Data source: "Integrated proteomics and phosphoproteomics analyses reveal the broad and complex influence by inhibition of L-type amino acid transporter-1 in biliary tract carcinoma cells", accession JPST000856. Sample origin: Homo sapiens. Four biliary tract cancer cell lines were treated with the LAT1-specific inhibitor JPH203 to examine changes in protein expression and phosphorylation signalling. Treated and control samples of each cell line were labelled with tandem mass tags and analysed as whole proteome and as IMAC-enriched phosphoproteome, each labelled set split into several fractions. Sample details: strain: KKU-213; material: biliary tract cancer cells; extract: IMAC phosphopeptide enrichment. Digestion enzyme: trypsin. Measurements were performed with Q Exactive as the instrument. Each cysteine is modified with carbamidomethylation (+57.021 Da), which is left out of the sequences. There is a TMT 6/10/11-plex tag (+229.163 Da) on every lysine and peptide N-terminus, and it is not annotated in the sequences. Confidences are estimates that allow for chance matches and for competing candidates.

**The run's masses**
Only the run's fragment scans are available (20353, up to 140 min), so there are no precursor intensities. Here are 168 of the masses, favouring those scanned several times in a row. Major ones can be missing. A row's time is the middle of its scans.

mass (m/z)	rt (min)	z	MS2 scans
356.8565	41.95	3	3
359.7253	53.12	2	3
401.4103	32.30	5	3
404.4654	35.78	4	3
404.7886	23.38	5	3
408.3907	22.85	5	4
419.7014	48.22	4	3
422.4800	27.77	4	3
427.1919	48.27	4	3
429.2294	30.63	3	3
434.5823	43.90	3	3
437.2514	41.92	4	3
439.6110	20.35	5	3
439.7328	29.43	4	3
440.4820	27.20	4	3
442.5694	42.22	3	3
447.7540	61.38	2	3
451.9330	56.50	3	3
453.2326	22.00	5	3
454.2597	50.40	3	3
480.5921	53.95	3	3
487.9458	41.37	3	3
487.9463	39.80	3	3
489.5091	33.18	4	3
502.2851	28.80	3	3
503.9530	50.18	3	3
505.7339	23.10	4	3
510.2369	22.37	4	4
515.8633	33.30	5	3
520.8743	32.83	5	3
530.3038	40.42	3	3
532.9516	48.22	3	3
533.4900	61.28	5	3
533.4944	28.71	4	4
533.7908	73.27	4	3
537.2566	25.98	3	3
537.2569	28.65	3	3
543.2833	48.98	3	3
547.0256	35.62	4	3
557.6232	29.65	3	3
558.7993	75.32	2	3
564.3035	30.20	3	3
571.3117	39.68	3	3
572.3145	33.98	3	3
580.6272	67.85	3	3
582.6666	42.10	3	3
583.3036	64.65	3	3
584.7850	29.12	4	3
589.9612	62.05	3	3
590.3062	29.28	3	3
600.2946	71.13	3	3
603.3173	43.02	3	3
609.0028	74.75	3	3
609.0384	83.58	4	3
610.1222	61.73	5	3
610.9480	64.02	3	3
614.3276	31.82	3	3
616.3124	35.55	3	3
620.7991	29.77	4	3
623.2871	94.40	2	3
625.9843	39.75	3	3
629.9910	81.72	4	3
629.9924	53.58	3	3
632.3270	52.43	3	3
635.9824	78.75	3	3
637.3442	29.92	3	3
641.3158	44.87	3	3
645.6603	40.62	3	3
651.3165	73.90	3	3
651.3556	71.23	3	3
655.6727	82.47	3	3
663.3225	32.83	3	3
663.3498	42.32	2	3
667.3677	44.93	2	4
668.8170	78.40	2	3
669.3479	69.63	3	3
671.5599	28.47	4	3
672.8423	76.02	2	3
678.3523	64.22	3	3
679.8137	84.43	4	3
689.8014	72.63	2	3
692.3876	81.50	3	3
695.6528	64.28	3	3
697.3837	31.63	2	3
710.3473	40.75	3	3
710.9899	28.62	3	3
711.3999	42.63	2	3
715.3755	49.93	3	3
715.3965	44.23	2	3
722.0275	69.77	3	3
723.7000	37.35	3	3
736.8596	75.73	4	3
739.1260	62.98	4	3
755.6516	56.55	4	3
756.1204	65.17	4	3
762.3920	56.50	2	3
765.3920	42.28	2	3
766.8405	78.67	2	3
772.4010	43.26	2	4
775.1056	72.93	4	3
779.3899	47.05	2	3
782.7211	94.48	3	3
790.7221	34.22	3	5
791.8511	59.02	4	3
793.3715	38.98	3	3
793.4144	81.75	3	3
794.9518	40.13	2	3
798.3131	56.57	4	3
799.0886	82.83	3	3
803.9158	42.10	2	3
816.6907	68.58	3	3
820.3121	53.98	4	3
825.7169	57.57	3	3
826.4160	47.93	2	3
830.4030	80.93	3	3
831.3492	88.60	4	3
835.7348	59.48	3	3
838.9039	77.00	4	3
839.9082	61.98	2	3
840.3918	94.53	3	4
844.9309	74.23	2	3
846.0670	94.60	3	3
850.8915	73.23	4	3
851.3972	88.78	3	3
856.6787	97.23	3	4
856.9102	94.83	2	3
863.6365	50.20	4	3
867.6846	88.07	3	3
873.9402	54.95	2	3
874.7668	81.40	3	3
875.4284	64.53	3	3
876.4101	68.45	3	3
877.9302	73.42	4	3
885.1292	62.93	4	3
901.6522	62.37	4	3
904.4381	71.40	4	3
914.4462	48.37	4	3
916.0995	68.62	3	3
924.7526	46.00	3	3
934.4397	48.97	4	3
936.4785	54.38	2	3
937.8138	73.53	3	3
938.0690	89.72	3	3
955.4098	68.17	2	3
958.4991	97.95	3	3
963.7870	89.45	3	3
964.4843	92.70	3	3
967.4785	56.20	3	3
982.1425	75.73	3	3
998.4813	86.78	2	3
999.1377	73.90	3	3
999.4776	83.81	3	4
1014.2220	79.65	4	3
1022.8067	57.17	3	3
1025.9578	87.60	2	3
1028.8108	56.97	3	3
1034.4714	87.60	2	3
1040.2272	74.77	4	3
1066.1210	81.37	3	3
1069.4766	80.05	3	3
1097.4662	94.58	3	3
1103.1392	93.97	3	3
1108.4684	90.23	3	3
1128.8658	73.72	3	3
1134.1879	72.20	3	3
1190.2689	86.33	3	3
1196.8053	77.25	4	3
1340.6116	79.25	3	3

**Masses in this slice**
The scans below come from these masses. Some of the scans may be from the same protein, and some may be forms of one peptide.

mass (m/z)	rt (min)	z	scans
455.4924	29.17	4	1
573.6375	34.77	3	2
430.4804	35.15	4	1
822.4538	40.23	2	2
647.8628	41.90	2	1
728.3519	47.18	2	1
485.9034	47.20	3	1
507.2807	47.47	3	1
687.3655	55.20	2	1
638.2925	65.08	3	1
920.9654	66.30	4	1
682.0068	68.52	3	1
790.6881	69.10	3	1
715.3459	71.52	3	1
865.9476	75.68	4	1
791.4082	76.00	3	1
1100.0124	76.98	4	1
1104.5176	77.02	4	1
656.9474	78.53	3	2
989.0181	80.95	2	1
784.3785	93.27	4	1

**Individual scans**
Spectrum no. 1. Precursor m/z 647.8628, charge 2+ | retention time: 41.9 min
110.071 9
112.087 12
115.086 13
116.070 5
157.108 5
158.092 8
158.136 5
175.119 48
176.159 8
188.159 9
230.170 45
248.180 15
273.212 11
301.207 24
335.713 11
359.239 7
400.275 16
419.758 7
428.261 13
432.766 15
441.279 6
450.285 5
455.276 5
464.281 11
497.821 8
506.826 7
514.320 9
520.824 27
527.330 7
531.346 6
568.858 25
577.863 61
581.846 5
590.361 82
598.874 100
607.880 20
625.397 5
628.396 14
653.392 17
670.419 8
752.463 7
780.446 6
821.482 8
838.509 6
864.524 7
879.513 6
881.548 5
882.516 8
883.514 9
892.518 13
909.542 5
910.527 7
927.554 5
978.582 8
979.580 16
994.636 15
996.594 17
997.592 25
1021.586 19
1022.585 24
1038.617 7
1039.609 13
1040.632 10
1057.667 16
Fragment assignments: 112.087 immonium R-NH3, 157.108 y1-H2O, 158.092 y1-NH3, 175.119 y1, 230.170 intact tag, 273.212 a1, 301.207 b1, 335.713 b4(2+), 359.239 y3, 400.275 b2, 419.758 b6-H3PO4(2+), 428.261 y4-H3PO4, 455.276 b7-H3PO4(2+), 514.320 b3, 527.330 y5-H3PO4, 598.874 p-H3PO4(2+), 653.392 b4-NH3, 670.419 b4, 752.463 b5-NH3, 838.509 b6-H3PO4, 909.542 b7-H3PO4
Putative IDs:
1. AVNRVS[Phospho]AIR [confident, 99%]

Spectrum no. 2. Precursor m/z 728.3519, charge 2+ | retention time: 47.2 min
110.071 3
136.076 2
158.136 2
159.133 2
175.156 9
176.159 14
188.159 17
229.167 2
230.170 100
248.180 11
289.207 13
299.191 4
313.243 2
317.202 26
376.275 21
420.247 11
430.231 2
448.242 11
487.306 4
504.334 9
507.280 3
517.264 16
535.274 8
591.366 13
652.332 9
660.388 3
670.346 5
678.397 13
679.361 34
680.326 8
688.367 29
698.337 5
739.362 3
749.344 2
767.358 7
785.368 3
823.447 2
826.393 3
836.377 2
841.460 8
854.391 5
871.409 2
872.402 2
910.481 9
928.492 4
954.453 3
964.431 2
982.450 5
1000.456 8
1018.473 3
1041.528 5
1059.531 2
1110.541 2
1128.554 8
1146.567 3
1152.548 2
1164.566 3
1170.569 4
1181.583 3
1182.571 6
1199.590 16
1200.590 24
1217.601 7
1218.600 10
Fragment assignments: 136.076 immonium Y, 230.170 intact tag, 289.207 a1, 317.202 b1, 376.275 y1, 420.247 a2, 430.231 b2-H2O, 448.242 b2, 487.306 y2-NH3, 504.334 y2, 517.264 b3-H3PO4, 591.366 y3, 660.388 y4-H2O, 678.397 y4, 679.361 p-H3PO4(2+), 680.326 b4-H3PO4, 767.358 b5-H3PO4, 823.447 y5-H2O, 841.460 y5, 854.391 b6-H3PO4, 910.481 y6-H3PO4, 982.450 b7-H3PO4, 1041.528 y7-H3PO4
Putative IDs:
1. SMS[Phospho]YSSQK [leaning, 70%]
2. SMSYS[Phospho]SQK [doubtful, 25%]
3. SMSYSS[Phospho]QK [doubtful, 5%]
Localization is not certain.

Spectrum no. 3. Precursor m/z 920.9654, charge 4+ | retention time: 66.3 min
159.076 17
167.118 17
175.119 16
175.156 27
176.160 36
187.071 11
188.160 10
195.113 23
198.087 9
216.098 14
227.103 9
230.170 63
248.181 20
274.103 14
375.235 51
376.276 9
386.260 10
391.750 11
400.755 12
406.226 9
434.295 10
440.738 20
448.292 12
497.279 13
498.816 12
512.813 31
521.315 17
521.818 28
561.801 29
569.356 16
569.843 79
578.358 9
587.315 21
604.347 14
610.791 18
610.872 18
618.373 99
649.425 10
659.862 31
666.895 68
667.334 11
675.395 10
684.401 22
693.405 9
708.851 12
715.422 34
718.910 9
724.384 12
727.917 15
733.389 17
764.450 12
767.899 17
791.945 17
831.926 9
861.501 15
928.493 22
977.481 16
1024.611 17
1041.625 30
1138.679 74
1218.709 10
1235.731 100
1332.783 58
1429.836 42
Fragment assignments: 159.076 internal SA, 167.118 internal PP-CO, 175.119 y1, 187.071 internal AD, 195.113 internal PP, 198.087 internal SQ-H2O, 216.098 internal SQ, 227.103 internal EP, 230.170 intact tag, 274.103 internal SAD, 375.235 y3, 406.226 b3(2+), 440.738 b4-H3PO4(2+), 497.279 b5-H3PO4(2+), 521.315 y7(2+), 561.801 b6-H3PO4(2+), 569.843 y8(2+), 587.315 y5, 610.791 b6(2+), 618.373 y9(2+), 649.425 internal PPPK, 666.895 y10(2+), 667.334 b7(2+), 708.851 b8-H2O(2+), 715.422 y11(2+), 733.389 b9-H3PO4(2+), 764.450 internal PPKPD, 861.501 internal PPPKPD, 977.481 b14-H3PO4(2+), 1041.625 y7, 1138.679 y8, 1218.709 y9-NH3, 1235.731 y9, 1332.783 y10, 1429.836 y11
Putative IDs:
1. S[Phospho]KGS[Phospho]LEITESQSADAEPPPPPKPDLSR [fairly confident, 95%]

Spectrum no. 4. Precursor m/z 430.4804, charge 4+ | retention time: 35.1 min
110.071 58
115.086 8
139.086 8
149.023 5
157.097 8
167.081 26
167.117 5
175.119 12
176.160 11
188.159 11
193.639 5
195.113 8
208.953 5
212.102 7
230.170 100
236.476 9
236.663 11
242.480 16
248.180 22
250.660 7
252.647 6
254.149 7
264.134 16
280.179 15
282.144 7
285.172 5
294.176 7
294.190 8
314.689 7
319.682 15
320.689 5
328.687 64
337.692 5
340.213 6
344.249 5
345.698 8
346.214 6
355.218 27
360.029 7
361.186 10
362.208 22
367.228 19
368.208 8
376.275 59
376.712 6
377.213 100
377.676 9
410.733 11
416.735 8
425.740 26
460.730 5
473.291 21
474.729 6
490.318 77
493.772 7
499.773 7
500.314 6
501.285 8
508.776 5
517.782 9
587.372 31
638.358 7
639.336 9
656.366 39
Fragment assignments: 167.117 internal PP-CO, 193.639 b1(2+), 195.113 internal PP, 212.102 internal PN, 230.170 intact tag, 250.660 b2(2+), 264.134 internal PPS-H2O, 282.144 internal PPS, 285.172 b3-H2O(2+), 294.176 b3(2+), 294.190 y3(2+), 328.687 b4-H3PO4(2+), 376.275 y1, 377.213 b5-H3PO4(2+), 377.676 b4(2+), 425.740 b6-H3PO4(2+), 473.291 y2-NH3, 474.729 b6(2+), 490.318 y2, 500.314 b2, 517.782 b8-H3PO4(2+), 587.372 y3, 656.366 b4-H3PO4
Putative IDs:
1. RNSS[Phospho]PPPSPNK [leaning, 80%]
2. RNS[Phospho]SPPPSPNK [doubtful, 20%]
Localization is not certain.

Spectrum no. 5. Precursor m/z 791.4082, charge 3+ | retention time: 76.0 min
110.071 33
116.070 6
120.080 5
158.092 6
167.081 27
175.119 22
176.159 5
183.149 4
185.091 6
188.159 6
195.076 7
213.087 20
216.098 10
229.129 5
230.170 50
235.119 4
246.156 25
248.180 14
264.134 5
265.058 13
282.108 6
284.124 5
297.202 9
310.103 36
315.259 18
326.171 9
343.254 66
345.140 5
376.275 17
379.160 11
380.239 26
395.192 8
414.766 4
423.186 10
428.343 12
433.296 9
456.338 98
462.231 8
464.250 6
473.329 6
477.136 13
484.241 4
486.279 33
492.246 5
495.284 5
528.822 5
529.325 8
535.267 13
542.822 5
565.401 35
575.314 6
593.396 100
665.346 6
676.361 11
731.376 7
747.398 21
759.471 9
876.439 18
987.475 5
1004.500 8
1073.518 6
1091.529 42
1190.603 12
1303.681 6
Fragment assignments: 110.071 immonium H, 158.092 y1-NH3, 175.119 y1, 185.091 internal PD-CO, 213.087 internal PD, 216.098 internal SQ, 229.129 y2-NH3, 230.170 intact tag, 235.119 internal HP, 246.156 y2, 265.058 internal PS[Phospho], 297.202 b3(2+), 315.259 a1, 326.171 internal PDL, 343.254 b1, 345.140 internal SQE, 380.239 b5-H3PO4(2+), 428.343 a2, 456.338 b2, 462.231 y4, 477.136 internal PS[Phospho]PD, 486.279 b7-H3PO4(2+), 535.267 b7(2+), 542.822 b8-H3PO4(2+), 565.401 a3, 575.314 y5, 593.396 b3, 676.361 y6, 747.398 y7, 759.471 b5-H3PO4, 876.439 y8, 987.475 y9-NH3, 1004.500 y9, 1073.518 y10-H2O, 1091.529 y10, 1190.603 y11, 1303.681 y12
Putative IDs:
1. LLHPS[Phospho]PDLVSQEATLSEAR [confident, 99%]

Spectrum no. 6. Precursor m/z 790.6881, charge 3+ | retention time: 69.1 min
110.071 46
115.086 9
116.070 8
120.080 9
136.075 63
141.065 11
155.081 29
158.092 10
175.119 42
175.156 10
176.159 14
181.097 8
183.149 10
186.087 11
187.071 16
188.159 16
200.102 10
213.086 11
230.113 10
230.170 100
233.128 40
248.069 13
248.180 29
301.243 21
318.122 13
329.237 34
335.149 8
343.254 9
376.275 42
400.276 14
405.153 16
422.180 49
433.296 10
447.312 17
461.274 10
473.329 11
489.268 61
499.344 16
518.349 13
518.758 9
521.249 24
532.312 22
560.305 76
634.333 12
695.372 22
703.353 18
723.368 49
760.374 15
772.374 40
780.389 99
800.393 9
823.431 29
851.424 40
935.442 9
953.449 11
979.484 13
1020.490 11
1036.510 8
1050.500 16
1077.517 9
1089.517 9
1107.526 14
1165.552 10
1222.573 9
Fragment assignments: 136.075 immonium Y, 155.081 internal GP, 158.092 y1-NH3, 175.119 y1, 186.087 internal QG, 187.071 internal GE, 200.102 internal AQ, 230.170 intact tag, 248.069 internal SC, 301.243 a1, 318.122 y2-NH3, 329.237 b1, 335.149 y2, 405.153 y3-NH3, 422.180 y3, 461.274 a2, 489.268 b2, 521.249 y4, 532.312 a3, 560.305 b3, 634.333 y5, 695.372 a4, 703.353 y6-H3PO4, 723.368 b4, 780.389 b5, 823.431 a6, 851.424 b6, 953.449 y8-H3PO4, 979.484 b7, 1036.510 b8, 1050.500 y9-H3PO4, 1107.526 y10-H3PO4, 1165.552 b9, 1222.573 b10
Putative IDs:
1. VCAYGAQGEGPYSS[Phospho]LVSCR [fairly confident, 95%]
2. VCAYGAQGEGPYS[Phospho]SLVSCR [doubtful, 5%]
Localization is not certain.

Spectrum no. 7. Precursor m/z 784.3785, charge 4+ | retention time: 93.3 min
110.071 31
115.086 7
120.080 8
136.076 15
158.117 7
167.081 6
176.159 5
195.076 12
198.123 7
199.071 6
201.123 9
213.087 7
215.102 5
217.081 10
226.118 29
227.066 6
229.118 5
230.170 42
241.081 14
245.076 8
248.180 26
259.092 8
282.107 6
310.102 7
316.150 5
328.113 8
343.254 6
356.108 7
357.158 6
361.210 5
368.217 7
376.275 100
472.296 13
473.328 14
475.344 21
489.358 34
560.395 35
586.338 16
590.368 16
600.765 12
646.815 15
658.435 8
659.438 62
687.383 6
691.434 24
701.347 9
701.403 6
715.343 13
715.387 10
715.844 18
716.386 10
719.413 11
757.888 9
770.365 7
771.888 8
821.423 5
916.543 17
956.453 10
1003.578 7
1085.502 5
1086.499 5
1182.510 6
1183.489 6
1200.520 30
Fragment assignments: 136.076 immonium Y, 230.170 intact tag, 316.150 internal TDV, 343.254 b1, 357.158 internal PQM, 376.275 y1, 472.296 b2, 489.358 y2, 560.395 y3, 586.338 b3, 687.383 a4, 691.434 y4, 715.387 b4, 916.543 y6, 956.453 b7-H3PO4, 1003.578 y7, 1200.520 b9-H3PO4
Putative IDs:
1. LENEGS[Phospho]DEDIETDVLYSPQMALK [confident, 99%]

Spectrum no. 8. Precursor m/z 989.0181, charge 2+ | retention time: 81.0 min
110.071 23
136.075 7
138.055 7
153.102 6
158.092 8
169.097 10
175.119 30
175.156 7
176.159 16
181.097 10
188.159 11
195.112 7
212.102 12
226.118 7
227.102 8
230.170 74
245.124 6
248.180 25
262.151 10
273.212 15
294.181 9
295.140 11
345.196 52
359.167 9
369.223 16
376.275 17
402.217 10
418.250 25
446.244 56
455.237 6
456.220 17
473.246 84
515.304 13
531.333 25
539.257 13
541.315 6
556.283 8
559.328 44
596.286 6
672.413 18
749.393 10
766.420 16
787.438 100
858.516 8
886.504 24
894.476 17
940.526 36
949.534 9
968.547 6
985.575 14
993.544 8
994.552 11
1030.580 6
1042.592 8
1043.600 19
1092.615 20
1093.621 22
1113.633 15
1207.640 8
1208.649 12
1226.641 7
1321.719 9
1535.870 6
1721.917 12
Fragment assignments: 158.092 y1-NH3, 169.097 internal AP, 175.119 y1, 212.102 internal PN, 226.118 internal GAP, 230.170 intact tag, 245.124 y2-NH3, 262.151 y2, 345.196 b1, 359.167 y3-NH3, 418.250 a2, 446.244 b2, 455.237 y4-H2O, 456.220 y4-NH3, 473.246 y4, 531.333 a3, 541.315 b3-H2O, 556.283 y5-H3PO4, 559.328 b3, 672.413 b4, 766.420 y7-H3PO4, 787.438 b5, 858.516 a6, 886.504 b6, 894.476 y9-H3PO4, 985.575 b7, 993.544 y10-H3PO4, 1042.592 b8, 1092.615 y11-H3PO4, 1093.621 y11-H3PO4 iso1, 1113.633 b9, 1207.640 y12-H3PO4, 1208.649 y12-H3PO4 iso1
Putative IDs:
1. DTIIDVVGAPLT[Phospho]PNSR [confident, 99%]

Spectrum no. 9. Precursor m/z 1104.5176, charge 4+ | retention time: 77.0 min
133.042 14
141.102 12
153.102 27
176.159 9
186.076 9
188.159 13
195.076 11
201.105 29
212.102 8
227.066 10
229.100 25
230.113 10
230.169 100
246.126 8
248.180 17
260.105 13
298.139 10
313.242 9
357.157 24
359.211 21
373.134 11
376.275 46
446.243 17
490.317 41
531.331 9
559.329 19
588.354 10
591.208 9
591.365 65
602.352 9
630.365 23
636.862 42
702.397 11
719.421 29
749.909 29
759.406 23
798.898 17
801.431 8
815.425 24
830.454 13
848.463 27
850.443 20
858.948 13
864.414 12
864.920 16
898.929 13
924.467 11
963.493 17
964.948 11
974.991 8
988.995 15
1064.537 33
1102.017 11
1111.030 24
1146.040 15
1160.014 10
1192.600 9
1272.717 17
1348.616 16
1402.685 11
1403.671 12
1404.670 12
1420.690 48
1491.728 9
Fragment assignments: 133.042 immonium C(cam), 201.105 internal PM-CO, 212.102 internal QT-H2O, 229.100 internal PM, 230.113 internal QT, 230.169 intact tag, 260.105 internal MQ, 357.157 internal PMQ, 359.211 b1, 373.134 internal QED, 376.275 y1, 446.243 b2, 490.317 y2, 531.331 a3, 559.329 b3, 591.365 y3, 602.352 b7(2+), 630.365 b4, 636.862 b8-H3PO4(2+), 702.397 y4-NH3, 719.421 y4, 749.909 b10-H3PO4(2+), 759.406 b5, 798.898 b10(2+), 815.425 b11-H3PO4(2+), 830.454 y5-H2O, 848.463 y5, 858.948 b12-H3PO4(2+), 864.414 b11(2+), 864.920 b11(2+) iso1, 898.929 b12-H2O(2+), 963.493 y6, 1064.537 y7, 1192.600 y8, 1272.717 b8-H3PO4, 1402.685 y10-H2O, 1403.671 y10-NH3, 1404.670 y10-NH3 iso1, 1420.690 y10, 1491.728 y11
Putative IDs:
1. ESIAESKS[Phospho]PEMSM[Oxidation]QEDCISDIAPMQTDEQTNK as its M+2 isotope [fairly confident, 85%]
2. anything else [doubtful, 15%]

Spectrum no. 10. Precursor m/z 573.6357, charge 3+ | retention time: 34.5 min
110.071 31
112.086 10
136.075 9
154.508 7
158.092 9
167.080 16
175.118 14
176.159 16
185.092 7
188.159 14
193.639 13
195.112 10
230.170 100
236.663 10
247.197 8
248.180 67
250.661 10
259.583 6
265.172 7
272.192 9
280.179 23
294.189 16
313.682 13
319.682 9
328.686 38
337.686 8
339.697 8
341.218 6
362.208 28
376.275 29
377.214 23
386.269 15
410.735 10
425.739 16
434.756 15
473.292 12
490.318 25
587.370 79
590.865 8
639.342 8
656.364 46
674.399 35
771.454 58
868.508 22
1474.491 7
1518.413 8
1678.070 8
Fragment assignments: 112.086 immonium R-NH3, 167.080 internal PS-H2O, 185.092 internal PS, 193.639 b1(2+), 195.112 internal PP, 230.170 intact tag, 250.661 b2(2+), 294.189 y3(2+), 328.686 b4-H3PO4(2+), 376.275 y1, 377.214 b5-H3PO4(2+), 386.269 b1, 425.739 b6-H3PO4(2+), 434.756 y6(2+), 473.292 y2-NH3, 490.318 y2, 587.370 y3, 656.364 b4-H3PO4, 674.399 y4, 771.454 y5, 868.508 y6
Putative IDs:
1. RNSS[Phospho]PPPSPNK [fairly confident, 90%]
2. RNS[Phospho]SPPPSPNK [doubtful, 10%]
Localization is not certain.

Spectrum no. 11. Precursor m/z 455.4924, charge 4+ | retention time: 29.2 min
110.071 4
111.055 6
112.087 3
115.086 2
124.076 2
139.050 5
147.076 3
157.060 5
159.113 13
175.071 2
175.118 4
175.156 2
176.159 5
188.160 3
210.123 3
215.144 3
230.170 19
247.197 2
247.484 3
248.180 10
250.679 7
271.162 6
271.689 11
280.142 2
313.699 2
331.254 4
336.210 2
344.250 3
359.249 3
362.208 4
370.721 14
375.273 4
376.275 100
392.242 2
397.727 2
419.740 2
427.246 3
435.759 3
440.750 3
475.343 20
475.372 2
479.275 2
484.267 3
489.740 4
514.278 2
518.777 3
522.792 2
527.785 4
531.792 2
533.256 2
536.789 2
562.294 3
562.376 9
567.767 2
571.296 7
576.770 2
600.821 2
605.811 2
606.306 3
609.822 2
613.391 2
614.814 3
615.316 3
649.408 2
Fragment assignments: 112.087 immonium R-NH3, 147.076 internal SS-CO, 157.060 internal SS-H2O, 175.071 internal SS, 230.170 intact tag, 271.689 b2(2+), 280.142 b4(3+), 336.210 b3(2+), 359.249 y1-NH3, 370.721 b4-H3PO4(2+), 376.275 y1, 475.343 y2, 489.740 b6-H2O(2+), 533.256 b7-H2O(2+), 536.789 b8-H3PO4(2+), 562.376 y3, 576.770 b8-H2O(2+), 649.408 y4
Putative IDs:
1. RRES[Phospho]ASSSSSVK [leaning, 70%]
2. RRESASSS[Phospho]SSVK [doubtful, 10%]
3. RRESAS[Phospho]SSSSVK [doubtful, 10%]
4. RRESASS[Phospho]SSSVK [doubtful, 10%]
Localization is not certain.

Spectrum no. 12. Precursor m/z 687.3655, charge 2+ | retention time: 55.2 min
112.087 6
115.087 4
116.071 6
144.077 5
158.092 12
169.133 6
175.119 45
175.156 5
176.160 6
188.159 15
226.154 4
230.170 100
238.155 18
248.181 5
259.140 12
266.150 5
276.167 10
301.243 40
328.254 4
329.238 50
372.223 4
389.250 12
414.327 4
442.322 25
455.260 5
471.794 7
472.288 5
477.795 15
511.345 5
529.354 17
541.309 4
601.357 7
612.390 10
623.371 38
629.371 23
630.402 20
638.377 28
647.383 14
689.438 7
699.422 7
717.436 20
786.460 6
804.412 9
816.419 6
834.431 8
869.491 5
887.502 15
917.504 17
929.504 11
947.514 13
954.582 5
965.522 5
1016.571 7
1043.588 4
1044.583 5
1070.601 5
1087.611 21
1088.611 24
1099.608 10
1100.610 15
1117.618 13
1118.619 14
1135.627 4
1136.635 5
Fragment assignments: 112.087 immonium R-NH3, 158.092 y1-NH3, 175.119 y1, 230.170 intact tag, 259.140 y2-NH3, 276.167 y2, 301.243 a1, 329.238 b1, 372.223 y3-NH3, 389.250 y3, 414.327 a2, 442.322 b2, 472.288 y4-H3PO4, 511.345 b3-H2O, 529.354 b3, 612.390 b4-H2O, 630.402 b4, 638.377 p-H3PO4(2+), 689.438 a5, 699.422 b5-H2O, 717.436 b5, 786.460 b6-H2O, 834.431 y8-H3PO4, 887.502 b7-H3PO4, 947.514 y9-H3PO4
Putative IDs:
1. VLSTSST[Phospho]LTR [leaning, 80%]
2. VLSTSS[Phospho]TLTR [doubtful, 15%]
Localization is not certain.

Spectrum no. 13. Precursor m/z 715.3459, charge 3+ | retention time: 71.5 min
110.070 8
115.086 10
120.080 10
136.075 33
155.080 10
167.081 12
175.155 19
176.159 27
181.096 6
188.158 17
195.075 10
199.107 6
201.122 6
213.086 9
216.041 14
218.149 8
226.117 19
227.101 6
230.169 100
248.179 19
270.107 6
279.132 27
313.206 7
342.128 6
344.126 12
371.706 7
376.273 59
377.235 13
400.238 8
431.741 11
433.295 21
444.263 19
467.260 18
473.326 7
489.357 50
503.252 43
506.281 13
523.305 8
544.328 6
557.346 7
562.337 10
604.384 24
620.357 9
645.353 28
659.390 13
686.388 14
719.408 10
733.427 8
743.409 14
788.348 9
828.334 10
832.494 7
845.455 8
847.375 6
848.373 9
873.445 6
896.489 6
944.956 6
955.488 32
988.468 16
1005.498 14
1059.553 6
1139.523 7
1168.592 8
Fragment assignments: 120.080 immonium F, 136.075 immonium Y, 216.041 immonium Y(ph), 230.169 intact tag, 344.126 internal PMD, 371.706 b4-NH3(2+), 376.273 y1, 377.235 b1, 489.357 y2, 503.252 b6(2+), 506.281 b2, 604.384 y3, 645.353 b3-NH3, 733.427 y4, 828.334 b10(2+), 873.445 b5-NH3, 896.489 y5, 988.468 b6-NH3, 1005.498 b6, 1139.523 y6
Putative IDs:
1. FERPMDY[Phospho]YEDLK [fairly confident, 85%]
2. FERPMDYY[Phospho]EDLK [doubtful, 15%]
Localization is not certain.

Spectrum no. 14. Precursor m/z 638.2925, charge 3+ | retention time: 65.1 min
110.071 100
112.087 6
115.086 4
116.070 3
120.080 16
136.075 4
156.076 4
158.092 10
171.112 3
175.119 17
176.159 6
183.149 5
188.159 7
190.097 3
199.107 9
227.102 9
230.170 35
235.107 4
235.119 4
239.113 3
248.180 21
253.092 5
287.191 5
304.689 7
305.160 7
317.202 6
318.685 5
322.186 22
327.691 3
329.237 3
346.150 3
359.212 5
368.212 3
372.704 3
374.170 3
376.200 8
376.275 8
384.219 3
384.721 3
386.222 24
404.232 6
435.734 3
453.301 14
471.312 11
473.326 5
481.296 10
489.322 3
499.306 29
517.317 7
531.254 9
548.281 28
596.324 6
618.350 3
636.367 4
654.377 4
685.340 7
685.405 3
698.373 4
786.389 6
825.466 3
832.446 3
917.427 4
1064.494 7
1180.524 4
Fragment assignments: 110.071 immonium H, 112.087 immonium R-NH3, 120.080 immonium F, 158.092 y1-NH3, 175.119 y1, 199.107 internal PE-CO, 227.102 internal PE, 230.170 intact tag, 235.119 internal HP, 239.113 internal TH, 305.160 y2-NH3, 317.202 b1, 318.685 b4-H3PO4(2+), 322.186 y2, 374.170 internal PEF, 386.222 b2-H3PO4, 499.306 b3-H3PO4, 531.254 y4-NH3, 548.281 y4, 636.367 b4-H3PO4, 685.340 y5, 786.389 y6, 917.427 y7, 1064.494 y8
Putative IDs:
1. SS[Phospho]IHNFMTHPEFR as its M+1 isotope [fairly confident, 90%]

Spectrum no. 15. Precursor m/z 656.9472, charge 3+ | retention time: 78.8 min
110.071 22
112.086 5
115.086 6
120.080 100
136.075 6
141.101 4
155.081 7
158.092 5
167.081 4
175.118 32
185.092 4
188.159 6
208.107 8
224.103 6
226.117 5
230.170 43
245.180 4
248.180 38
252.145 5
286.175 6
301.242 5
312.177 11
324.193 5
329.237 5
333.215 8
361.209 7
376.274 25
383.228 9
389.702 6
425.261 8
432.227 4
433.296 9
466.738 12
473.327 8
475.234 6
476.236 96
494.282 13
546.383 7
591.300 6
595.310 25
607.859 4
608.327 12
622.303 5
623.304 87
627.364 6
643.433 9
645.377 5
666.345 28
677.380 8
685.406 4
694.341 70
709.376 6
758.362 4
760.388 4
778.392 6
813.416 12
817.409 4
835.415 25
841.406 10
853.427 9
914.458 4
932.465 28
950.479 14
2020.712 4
Fragment assignments: 110.071 immonium H, 112.086 immonium R-NH3, 120.080 immonium F, 155.081 internal PG, 158.092 y1-NH3, 175.118 y1, 230.170 intact tag, 312.177 y2, 333.215 a1, 361.209 b1, 425.261 y3, 476.236 b2, 494.282 y4-H3PO4, 595.310 a3, 608.327 y5-H3PO4, 623.304 b3, 666.345 a4, 694.341 b4, 709.376 y6-H3PO4, 813.416 a5, 841.406 b5
Putative IDs:
1. MDFAFPGS[Phospho]TNS[Phospho]LHR [fairly confident, 95%]

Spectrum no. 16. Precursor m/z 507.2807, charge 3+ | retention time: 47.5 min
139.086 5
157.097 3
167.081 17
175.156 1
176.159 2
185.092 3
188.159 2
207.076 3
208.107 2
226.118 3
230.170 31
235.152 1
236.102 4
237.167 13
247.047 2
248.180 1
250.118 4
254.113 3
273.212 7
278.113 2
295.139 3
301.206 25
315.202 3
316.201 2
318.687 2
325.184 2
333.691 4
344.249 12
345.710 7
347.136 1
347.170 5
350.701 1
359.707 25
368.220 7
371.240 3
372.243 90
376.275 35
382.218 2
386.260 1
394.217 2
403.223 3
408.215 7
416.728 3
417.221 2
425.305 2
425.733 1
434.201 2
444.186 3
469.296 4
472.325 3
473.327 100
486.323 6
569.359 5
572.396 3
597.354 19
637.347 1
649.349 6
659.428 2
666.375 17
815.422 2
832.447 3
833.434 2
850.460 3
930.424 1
Fragment assignments: 157.097 internal PS-CO, 167.081 internal PS-H2O, 185.092 internal PS, 226.118 internal PQ, 230.170 intact tag, 237.167 y2(2+), 273.212 a1, 301.206 b1, 344.249 a2, 372.243 b2, 376.275 y1, 469.296 b3, 473.327 y2, 569.359 a4, 572.396 y3, 597.354 b4, 659.428 y4, 666.375 b5-H3PO4, 850.460 b7-H3PO4, 930.424 b7-H2O
Putative IDs:
1. AAPQS[Phospho]PSVPK [confident, 99%]

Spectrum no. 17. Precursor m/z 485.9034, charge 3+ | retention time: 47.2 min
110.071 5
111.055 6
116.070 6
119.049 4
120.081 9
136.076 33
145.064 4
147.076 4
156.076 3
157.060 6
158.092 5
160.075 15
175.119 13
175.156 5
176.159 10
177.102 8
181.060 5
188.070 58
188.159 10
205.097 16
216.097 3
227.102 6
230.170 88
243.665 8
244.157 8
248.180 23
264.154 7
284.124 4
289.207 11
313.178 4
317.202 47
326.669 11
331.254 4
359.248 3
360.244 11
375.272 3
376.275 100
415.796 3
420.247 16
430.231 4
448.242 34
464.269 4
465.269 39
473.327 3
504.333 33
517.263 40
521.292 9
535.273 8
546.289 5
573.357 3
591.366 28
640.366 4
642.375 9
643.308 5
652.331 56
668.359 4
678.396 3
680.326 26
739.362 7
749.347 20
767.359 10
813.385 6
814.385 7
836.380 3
Fragment assignments: 136.076 immonium Y, 216.097 internal SQ, 230.170 intact tag, 244.157 y2-NH3(2+), 289.207 a1, 317.202 b1, 359.248 y1-NH3, 376.275 y1, 420.247 a2, 430.231 b2-H2O, 448.242 b2, 504.333 y2, 517.263 b3-H3PO4, 573.357 y3-H2O, 591.366 y3, 678.396 y4, 680.326 b4-H3PO4, 767.359 b5-H3PO4
Putative IDs:
1. SMS[Phospho]YSSQK [tentative, 55%]
2. SMSYS[Phospho]SQK [tentative, 40%]
Localization is not certain.

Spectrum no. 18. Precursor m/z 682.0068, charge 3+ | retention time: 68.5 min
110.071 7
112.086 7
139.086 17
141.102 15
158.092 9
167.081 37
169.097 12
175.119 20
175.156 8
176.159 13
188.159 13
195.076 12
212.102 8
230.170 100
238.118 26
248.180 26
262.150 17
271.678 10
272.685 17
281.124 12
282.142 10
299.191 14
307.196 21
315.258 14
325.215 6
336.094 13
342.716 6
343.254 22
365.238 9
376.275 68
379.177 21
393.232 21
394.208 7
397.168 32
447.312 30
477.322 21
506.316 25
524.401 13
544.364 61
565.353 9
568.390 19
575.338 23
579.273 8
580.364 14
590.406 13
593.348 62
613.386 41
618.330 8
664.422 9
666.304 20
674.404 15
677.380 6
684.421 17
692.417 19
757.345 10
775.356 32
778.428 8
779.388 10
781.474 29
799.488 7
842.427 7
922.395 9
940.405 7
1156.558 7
Fragment assignments: 112.086 immonium R-NH3, 158.092 y1-NH3, 175.119 y1, 230.170 intact tag, 262.150 y2, 365.238 a1, 393.232 b1, 506.316 b2, 565.353 a3, 575.338 b3-H2O, 579.273 y5, 593.348 b3, 664.422 a4, 666.304 y6, 674.404 b4-H2O, 692.417 b4, 779.388 y7, 1156.558 y11-H3PO4
Putative IDs:
1. YLSVPPS[Phospho]PNISTSESR as its M+1 isotope [fairly confident, 90%]

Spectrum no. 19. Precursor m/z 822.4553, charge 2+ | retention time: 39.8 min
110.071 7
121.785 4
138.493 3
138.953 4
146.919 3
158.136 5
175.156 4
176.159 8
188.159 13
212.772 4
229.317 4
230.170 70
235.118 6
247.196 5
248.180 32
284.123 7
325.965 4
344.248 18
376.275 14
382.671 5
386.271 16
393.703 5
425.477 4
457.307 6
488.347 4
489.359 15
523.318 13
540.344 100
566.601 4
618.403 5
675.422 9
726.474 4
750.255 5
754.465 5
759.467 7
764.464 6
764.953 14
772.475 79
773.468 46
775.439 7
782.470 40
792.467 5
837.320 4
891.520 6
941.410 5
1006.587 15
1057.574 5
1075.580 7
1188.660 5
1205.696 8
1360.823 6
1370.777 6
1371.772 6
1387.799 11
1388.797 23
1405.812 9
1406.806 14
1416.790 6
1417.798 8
Fragment assignments: 110.071 immonium H, 230.170 intact tag, 235.118 internal PH, 284.123 internal PGE, 376.275 y1, 386.271 b1, 457.307 b2, 489.359 y2, 540.344 b3-H3PO4, 618.403 y3, 675.422 y4, 754.465 y5-H2O, 772.475 y5, 773.468 p-H3PO4(2+), 891.520 y6-H2O, 1006.587 y7, 1057.574 b8-H3PO4
Putative IDs:
1. RAT[Phospho]PHPGELK [confident, 99%]

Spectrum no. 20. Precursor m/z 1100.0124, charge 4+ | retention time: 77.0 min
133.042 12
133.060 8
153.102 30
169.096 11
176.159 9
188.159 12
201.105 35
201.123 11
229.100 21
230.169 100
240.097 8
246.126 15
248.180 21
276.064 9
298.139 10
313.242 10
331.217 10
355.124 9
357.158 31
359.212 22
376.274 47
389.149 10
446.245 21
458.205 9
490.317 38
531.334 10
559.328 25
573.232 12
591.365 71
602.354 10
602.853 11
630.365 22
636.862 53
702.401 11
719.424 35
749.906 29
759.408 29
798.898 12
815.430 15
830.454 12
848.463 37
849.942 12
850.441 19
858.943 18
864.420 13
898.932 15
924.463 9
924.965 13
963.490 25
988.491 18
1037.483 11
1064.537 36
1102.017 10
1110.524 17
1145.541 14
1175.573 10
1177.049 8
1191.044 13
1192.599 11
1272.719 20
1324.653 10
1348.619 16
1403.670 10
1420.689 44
Fragment assignments: 133.042 immonium C(cam), 169.096 internal AP, 201.105 internal PM-CO, 201.123 internal SI, 229.100 internal PM, 230.169 intact tag, 276.064 internal DC, 331.217 a1, 357.158 internal PMQ, 359.212 b1, 376.274 y1, 389.149 internal MQE, 446.245 b2, 458.205 internal PMQT, 490.317 y2, 531.334 a3, 559.328 b3, 573.232 internal PMQTD, 591.365 y3, 602.354 b7(2+), 602.853 b7(2+) iso1, 630.365 b4, 636.862 b8-H3PO4(2+), 702.401 y4-NH3, 719.424 y4, 749.906 b10-H3PO4(2+), 759.408 b5, 798.898 b10(2+), 815.430 b11-H3PO4(2+), 830.454 y5-H2O, 848.463 y5, 858.943 b12-H3PO4(2+), 864.420 b11(2+), 898.932 b12-H2O(2+), 924.463 b13-H3PO4(2+), 924.965 b13-H3PO4(2+) iso1, 963.490 y6, 988.491 b14-H3PO4(2+), 1037.483 b14(2+), 1064.537 y7, 1110.524 b16-H3PO4(2+), 1175.573 y8-NH3, 1192.599 y8, 1272.719 b8-H3PO4, 1403.670 y10-NH3, 1420.689 y10
Putative IDs:
1. ESIAESKS[Phospho]PEMSMQEDCISDIAPMQTDEQTNK [fairly confident, 95%]
2. ESIAES[Phospho]KSPEMSMQEDCISDIAPMQTDEQTNK [doubtful, 5%]
Localization is not certain.

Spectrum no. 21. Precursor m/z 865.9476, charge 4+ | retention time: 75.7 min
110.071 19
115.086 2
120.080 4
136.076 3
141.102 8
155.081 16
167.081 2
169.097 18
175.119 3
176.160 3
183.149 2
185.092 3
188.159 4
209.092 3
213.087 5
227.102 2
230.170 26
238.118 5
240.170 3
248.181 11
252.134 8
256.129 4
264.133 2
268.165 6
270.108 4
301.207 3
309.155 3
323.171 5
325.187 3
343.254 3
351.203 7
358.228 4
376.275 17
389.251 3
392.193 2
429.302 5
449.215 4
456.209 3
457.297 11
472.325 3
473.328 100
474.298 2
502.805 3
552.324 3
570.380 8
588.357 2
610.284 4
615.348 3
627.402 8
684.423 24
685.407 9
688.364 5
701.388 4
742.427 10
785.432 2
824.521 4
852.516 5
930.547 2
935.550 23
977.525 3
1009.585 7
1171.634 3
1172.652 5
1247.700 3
Fragment assignments: 141.102 internal PA-CO, 155.081 internal GP, 169.097 internal PA, 185.092 internal PD-CO, 209.092 internal EP-H2O, 213.087 internal PD, 227.102 internal EP, 230.170 intact tag, 238.118 internal PAS-H2O, 252.134 internal PGP, 256.129 internal PAS, 268.165 internal PAV, 270.108 internal GPD, 301.207 b1, 309.155 internal GPGP, 323.171 internal PGPA, 325.187 internal LGGP, 358.228 b2, 376.275 y1, 429.302 a3, 456.209 internal PASAE, 457.297 b3, 473.328 y2, 570.380 b4, 588.357 y3, 627.402 b5, 684.423 b6, 685.407 y4, 742.427 y5, 824.521 a8, 852.516 b8, 935.550 b9-H3PO4, 1009.585 y8, 1247.700 b13-H3PO4
Putative IDs:
1. AGVLGGPAT[Phospho]PASGPGPASAEPAVTEPGLGPDPK [fairly confident, 85%]
2. anything else [doubtful, 15%]

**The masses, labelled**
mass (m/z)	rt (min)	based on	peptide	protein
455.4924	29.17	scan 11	RRES[Phospho]ASSSSSVK (site uncertain)	DMAP1
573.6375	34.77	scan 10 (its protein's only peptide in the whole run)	RNSS[Phospho]PPPSPNK (site uncertain)	ATP2B1 (rests on one peptide)
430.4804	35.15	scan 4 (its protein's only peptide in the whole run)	RNSS[Phospho]PPPSPNK (site uncertain)	ATP2B1 (rests on one peptide)
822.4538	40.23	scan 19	RAT[Phospho]PHPGELK	LRRC1
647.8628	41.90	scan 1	AVNRVS[Phospho]AIR	LRRC1
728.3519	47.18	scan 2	SMS[Phospho]YSSQK (site uncertain)	ZDHHC5
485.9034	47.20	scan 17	SMS[Phospho]YSSQK (site uncertain)	ZDHHC5
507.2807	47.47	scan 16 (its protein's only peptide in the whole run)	AAPQS[Phospho]PSVPK	NUP155 (rests on one peptide)
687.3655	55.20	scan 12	VLSTSST[Phospho]LTR (site uncertain)	ITGB4
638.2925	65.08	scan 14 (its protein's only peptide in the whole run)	SS[Phospho]IHNFMTHPEFR as its M+1 isotope	ATP2B1 (rests on one peptide)
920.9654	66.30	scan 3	S[Phospho]KGS[Phospho]LEITESQSADAEPPPPPKPDLSR	ZDHHC5
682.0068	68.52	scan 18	YLSVPPS[Phospho]PNISTSESR as its M+1 isotope	DIDO1
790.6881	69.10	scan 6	VCAYGAQGEGPYSS[Phospho]LVSCR (site uncertain)	ITGB4
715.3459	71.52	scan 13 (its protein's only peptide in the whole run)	FERPMDY[Phospho]YEDLK (site uncertain)	NECTIN3 (rests on one peptide)
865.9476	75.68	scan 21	AGVLGGPAT[Phospho]PASGPGPASAEPAVTEPGLGPDPK	DMAP1
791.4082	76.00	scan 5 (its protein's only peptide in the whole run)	LLHPS[Phospho]PDLVSQEATLSEAR	CMIP (rests on one peptide)
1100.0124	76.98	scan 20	ESIAESKS[Phospho]PEMSMQEDCISDIAPMQTDEQTNK (site uncertain)	OGA
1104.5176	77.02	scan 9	ESIAESKS[Phospho]PEMSM[Oxidation]QEDCISDIAPMQTDEQTNK as its M+2 isotope	OGA
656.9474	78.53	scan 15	MDFAFPGS[Phospho]TNS[Phospho]LHR	ITGB4
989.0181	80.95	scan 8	DTIIDVVGAPLT[Phospho]PNSR	DMAP1
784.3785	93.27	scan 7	LENEGS[Phospho]DEDIETDVLYSPQMALK	OGA

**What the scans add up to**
- Scans 1 and 19: 2 peptides of Leucine-rich repeat-containing protein 1 (LRRC1, Q9BTT6). These scans cover residues 451-459 and 478-487 of its 524 residues.
- Scans 2, 3 and 17: 2 peptides of Palmitoyltransferase ZDHHC5 (ZDHHC5, Q9C0B5). These scans cover residues 296-322 and 634-641 of its 715 residues.
- Scans 4, 10 and 14: 2 peptides of Plasma membrane calcium-transporting ATPase 1 (ATP2B1, P20020). These scans cover residues 1139-1151 and 1175-1185 of its 1220 residues.
- Scans 6, 12 and 15: 3 peptides of Integrin beta-4 (ITGB4, P16144). These scans cover residues 1196-1214, 1447-1460 and 1481-1490 of its 1822 residues.
- Scans 7, 9 and 20: 2 peptides of Protein O-GlcNAcase (OGA, O60502). These scans cover residues 359-381 and 504-535 of its 916 residues.
- Scans 8, 11 and 21: 3 peptides of DNA methyltransferase 1-associated protein 1 (DMAP1, Q9NPF5). These scans cover residues 401-449 and 451-462 of its 467 residues.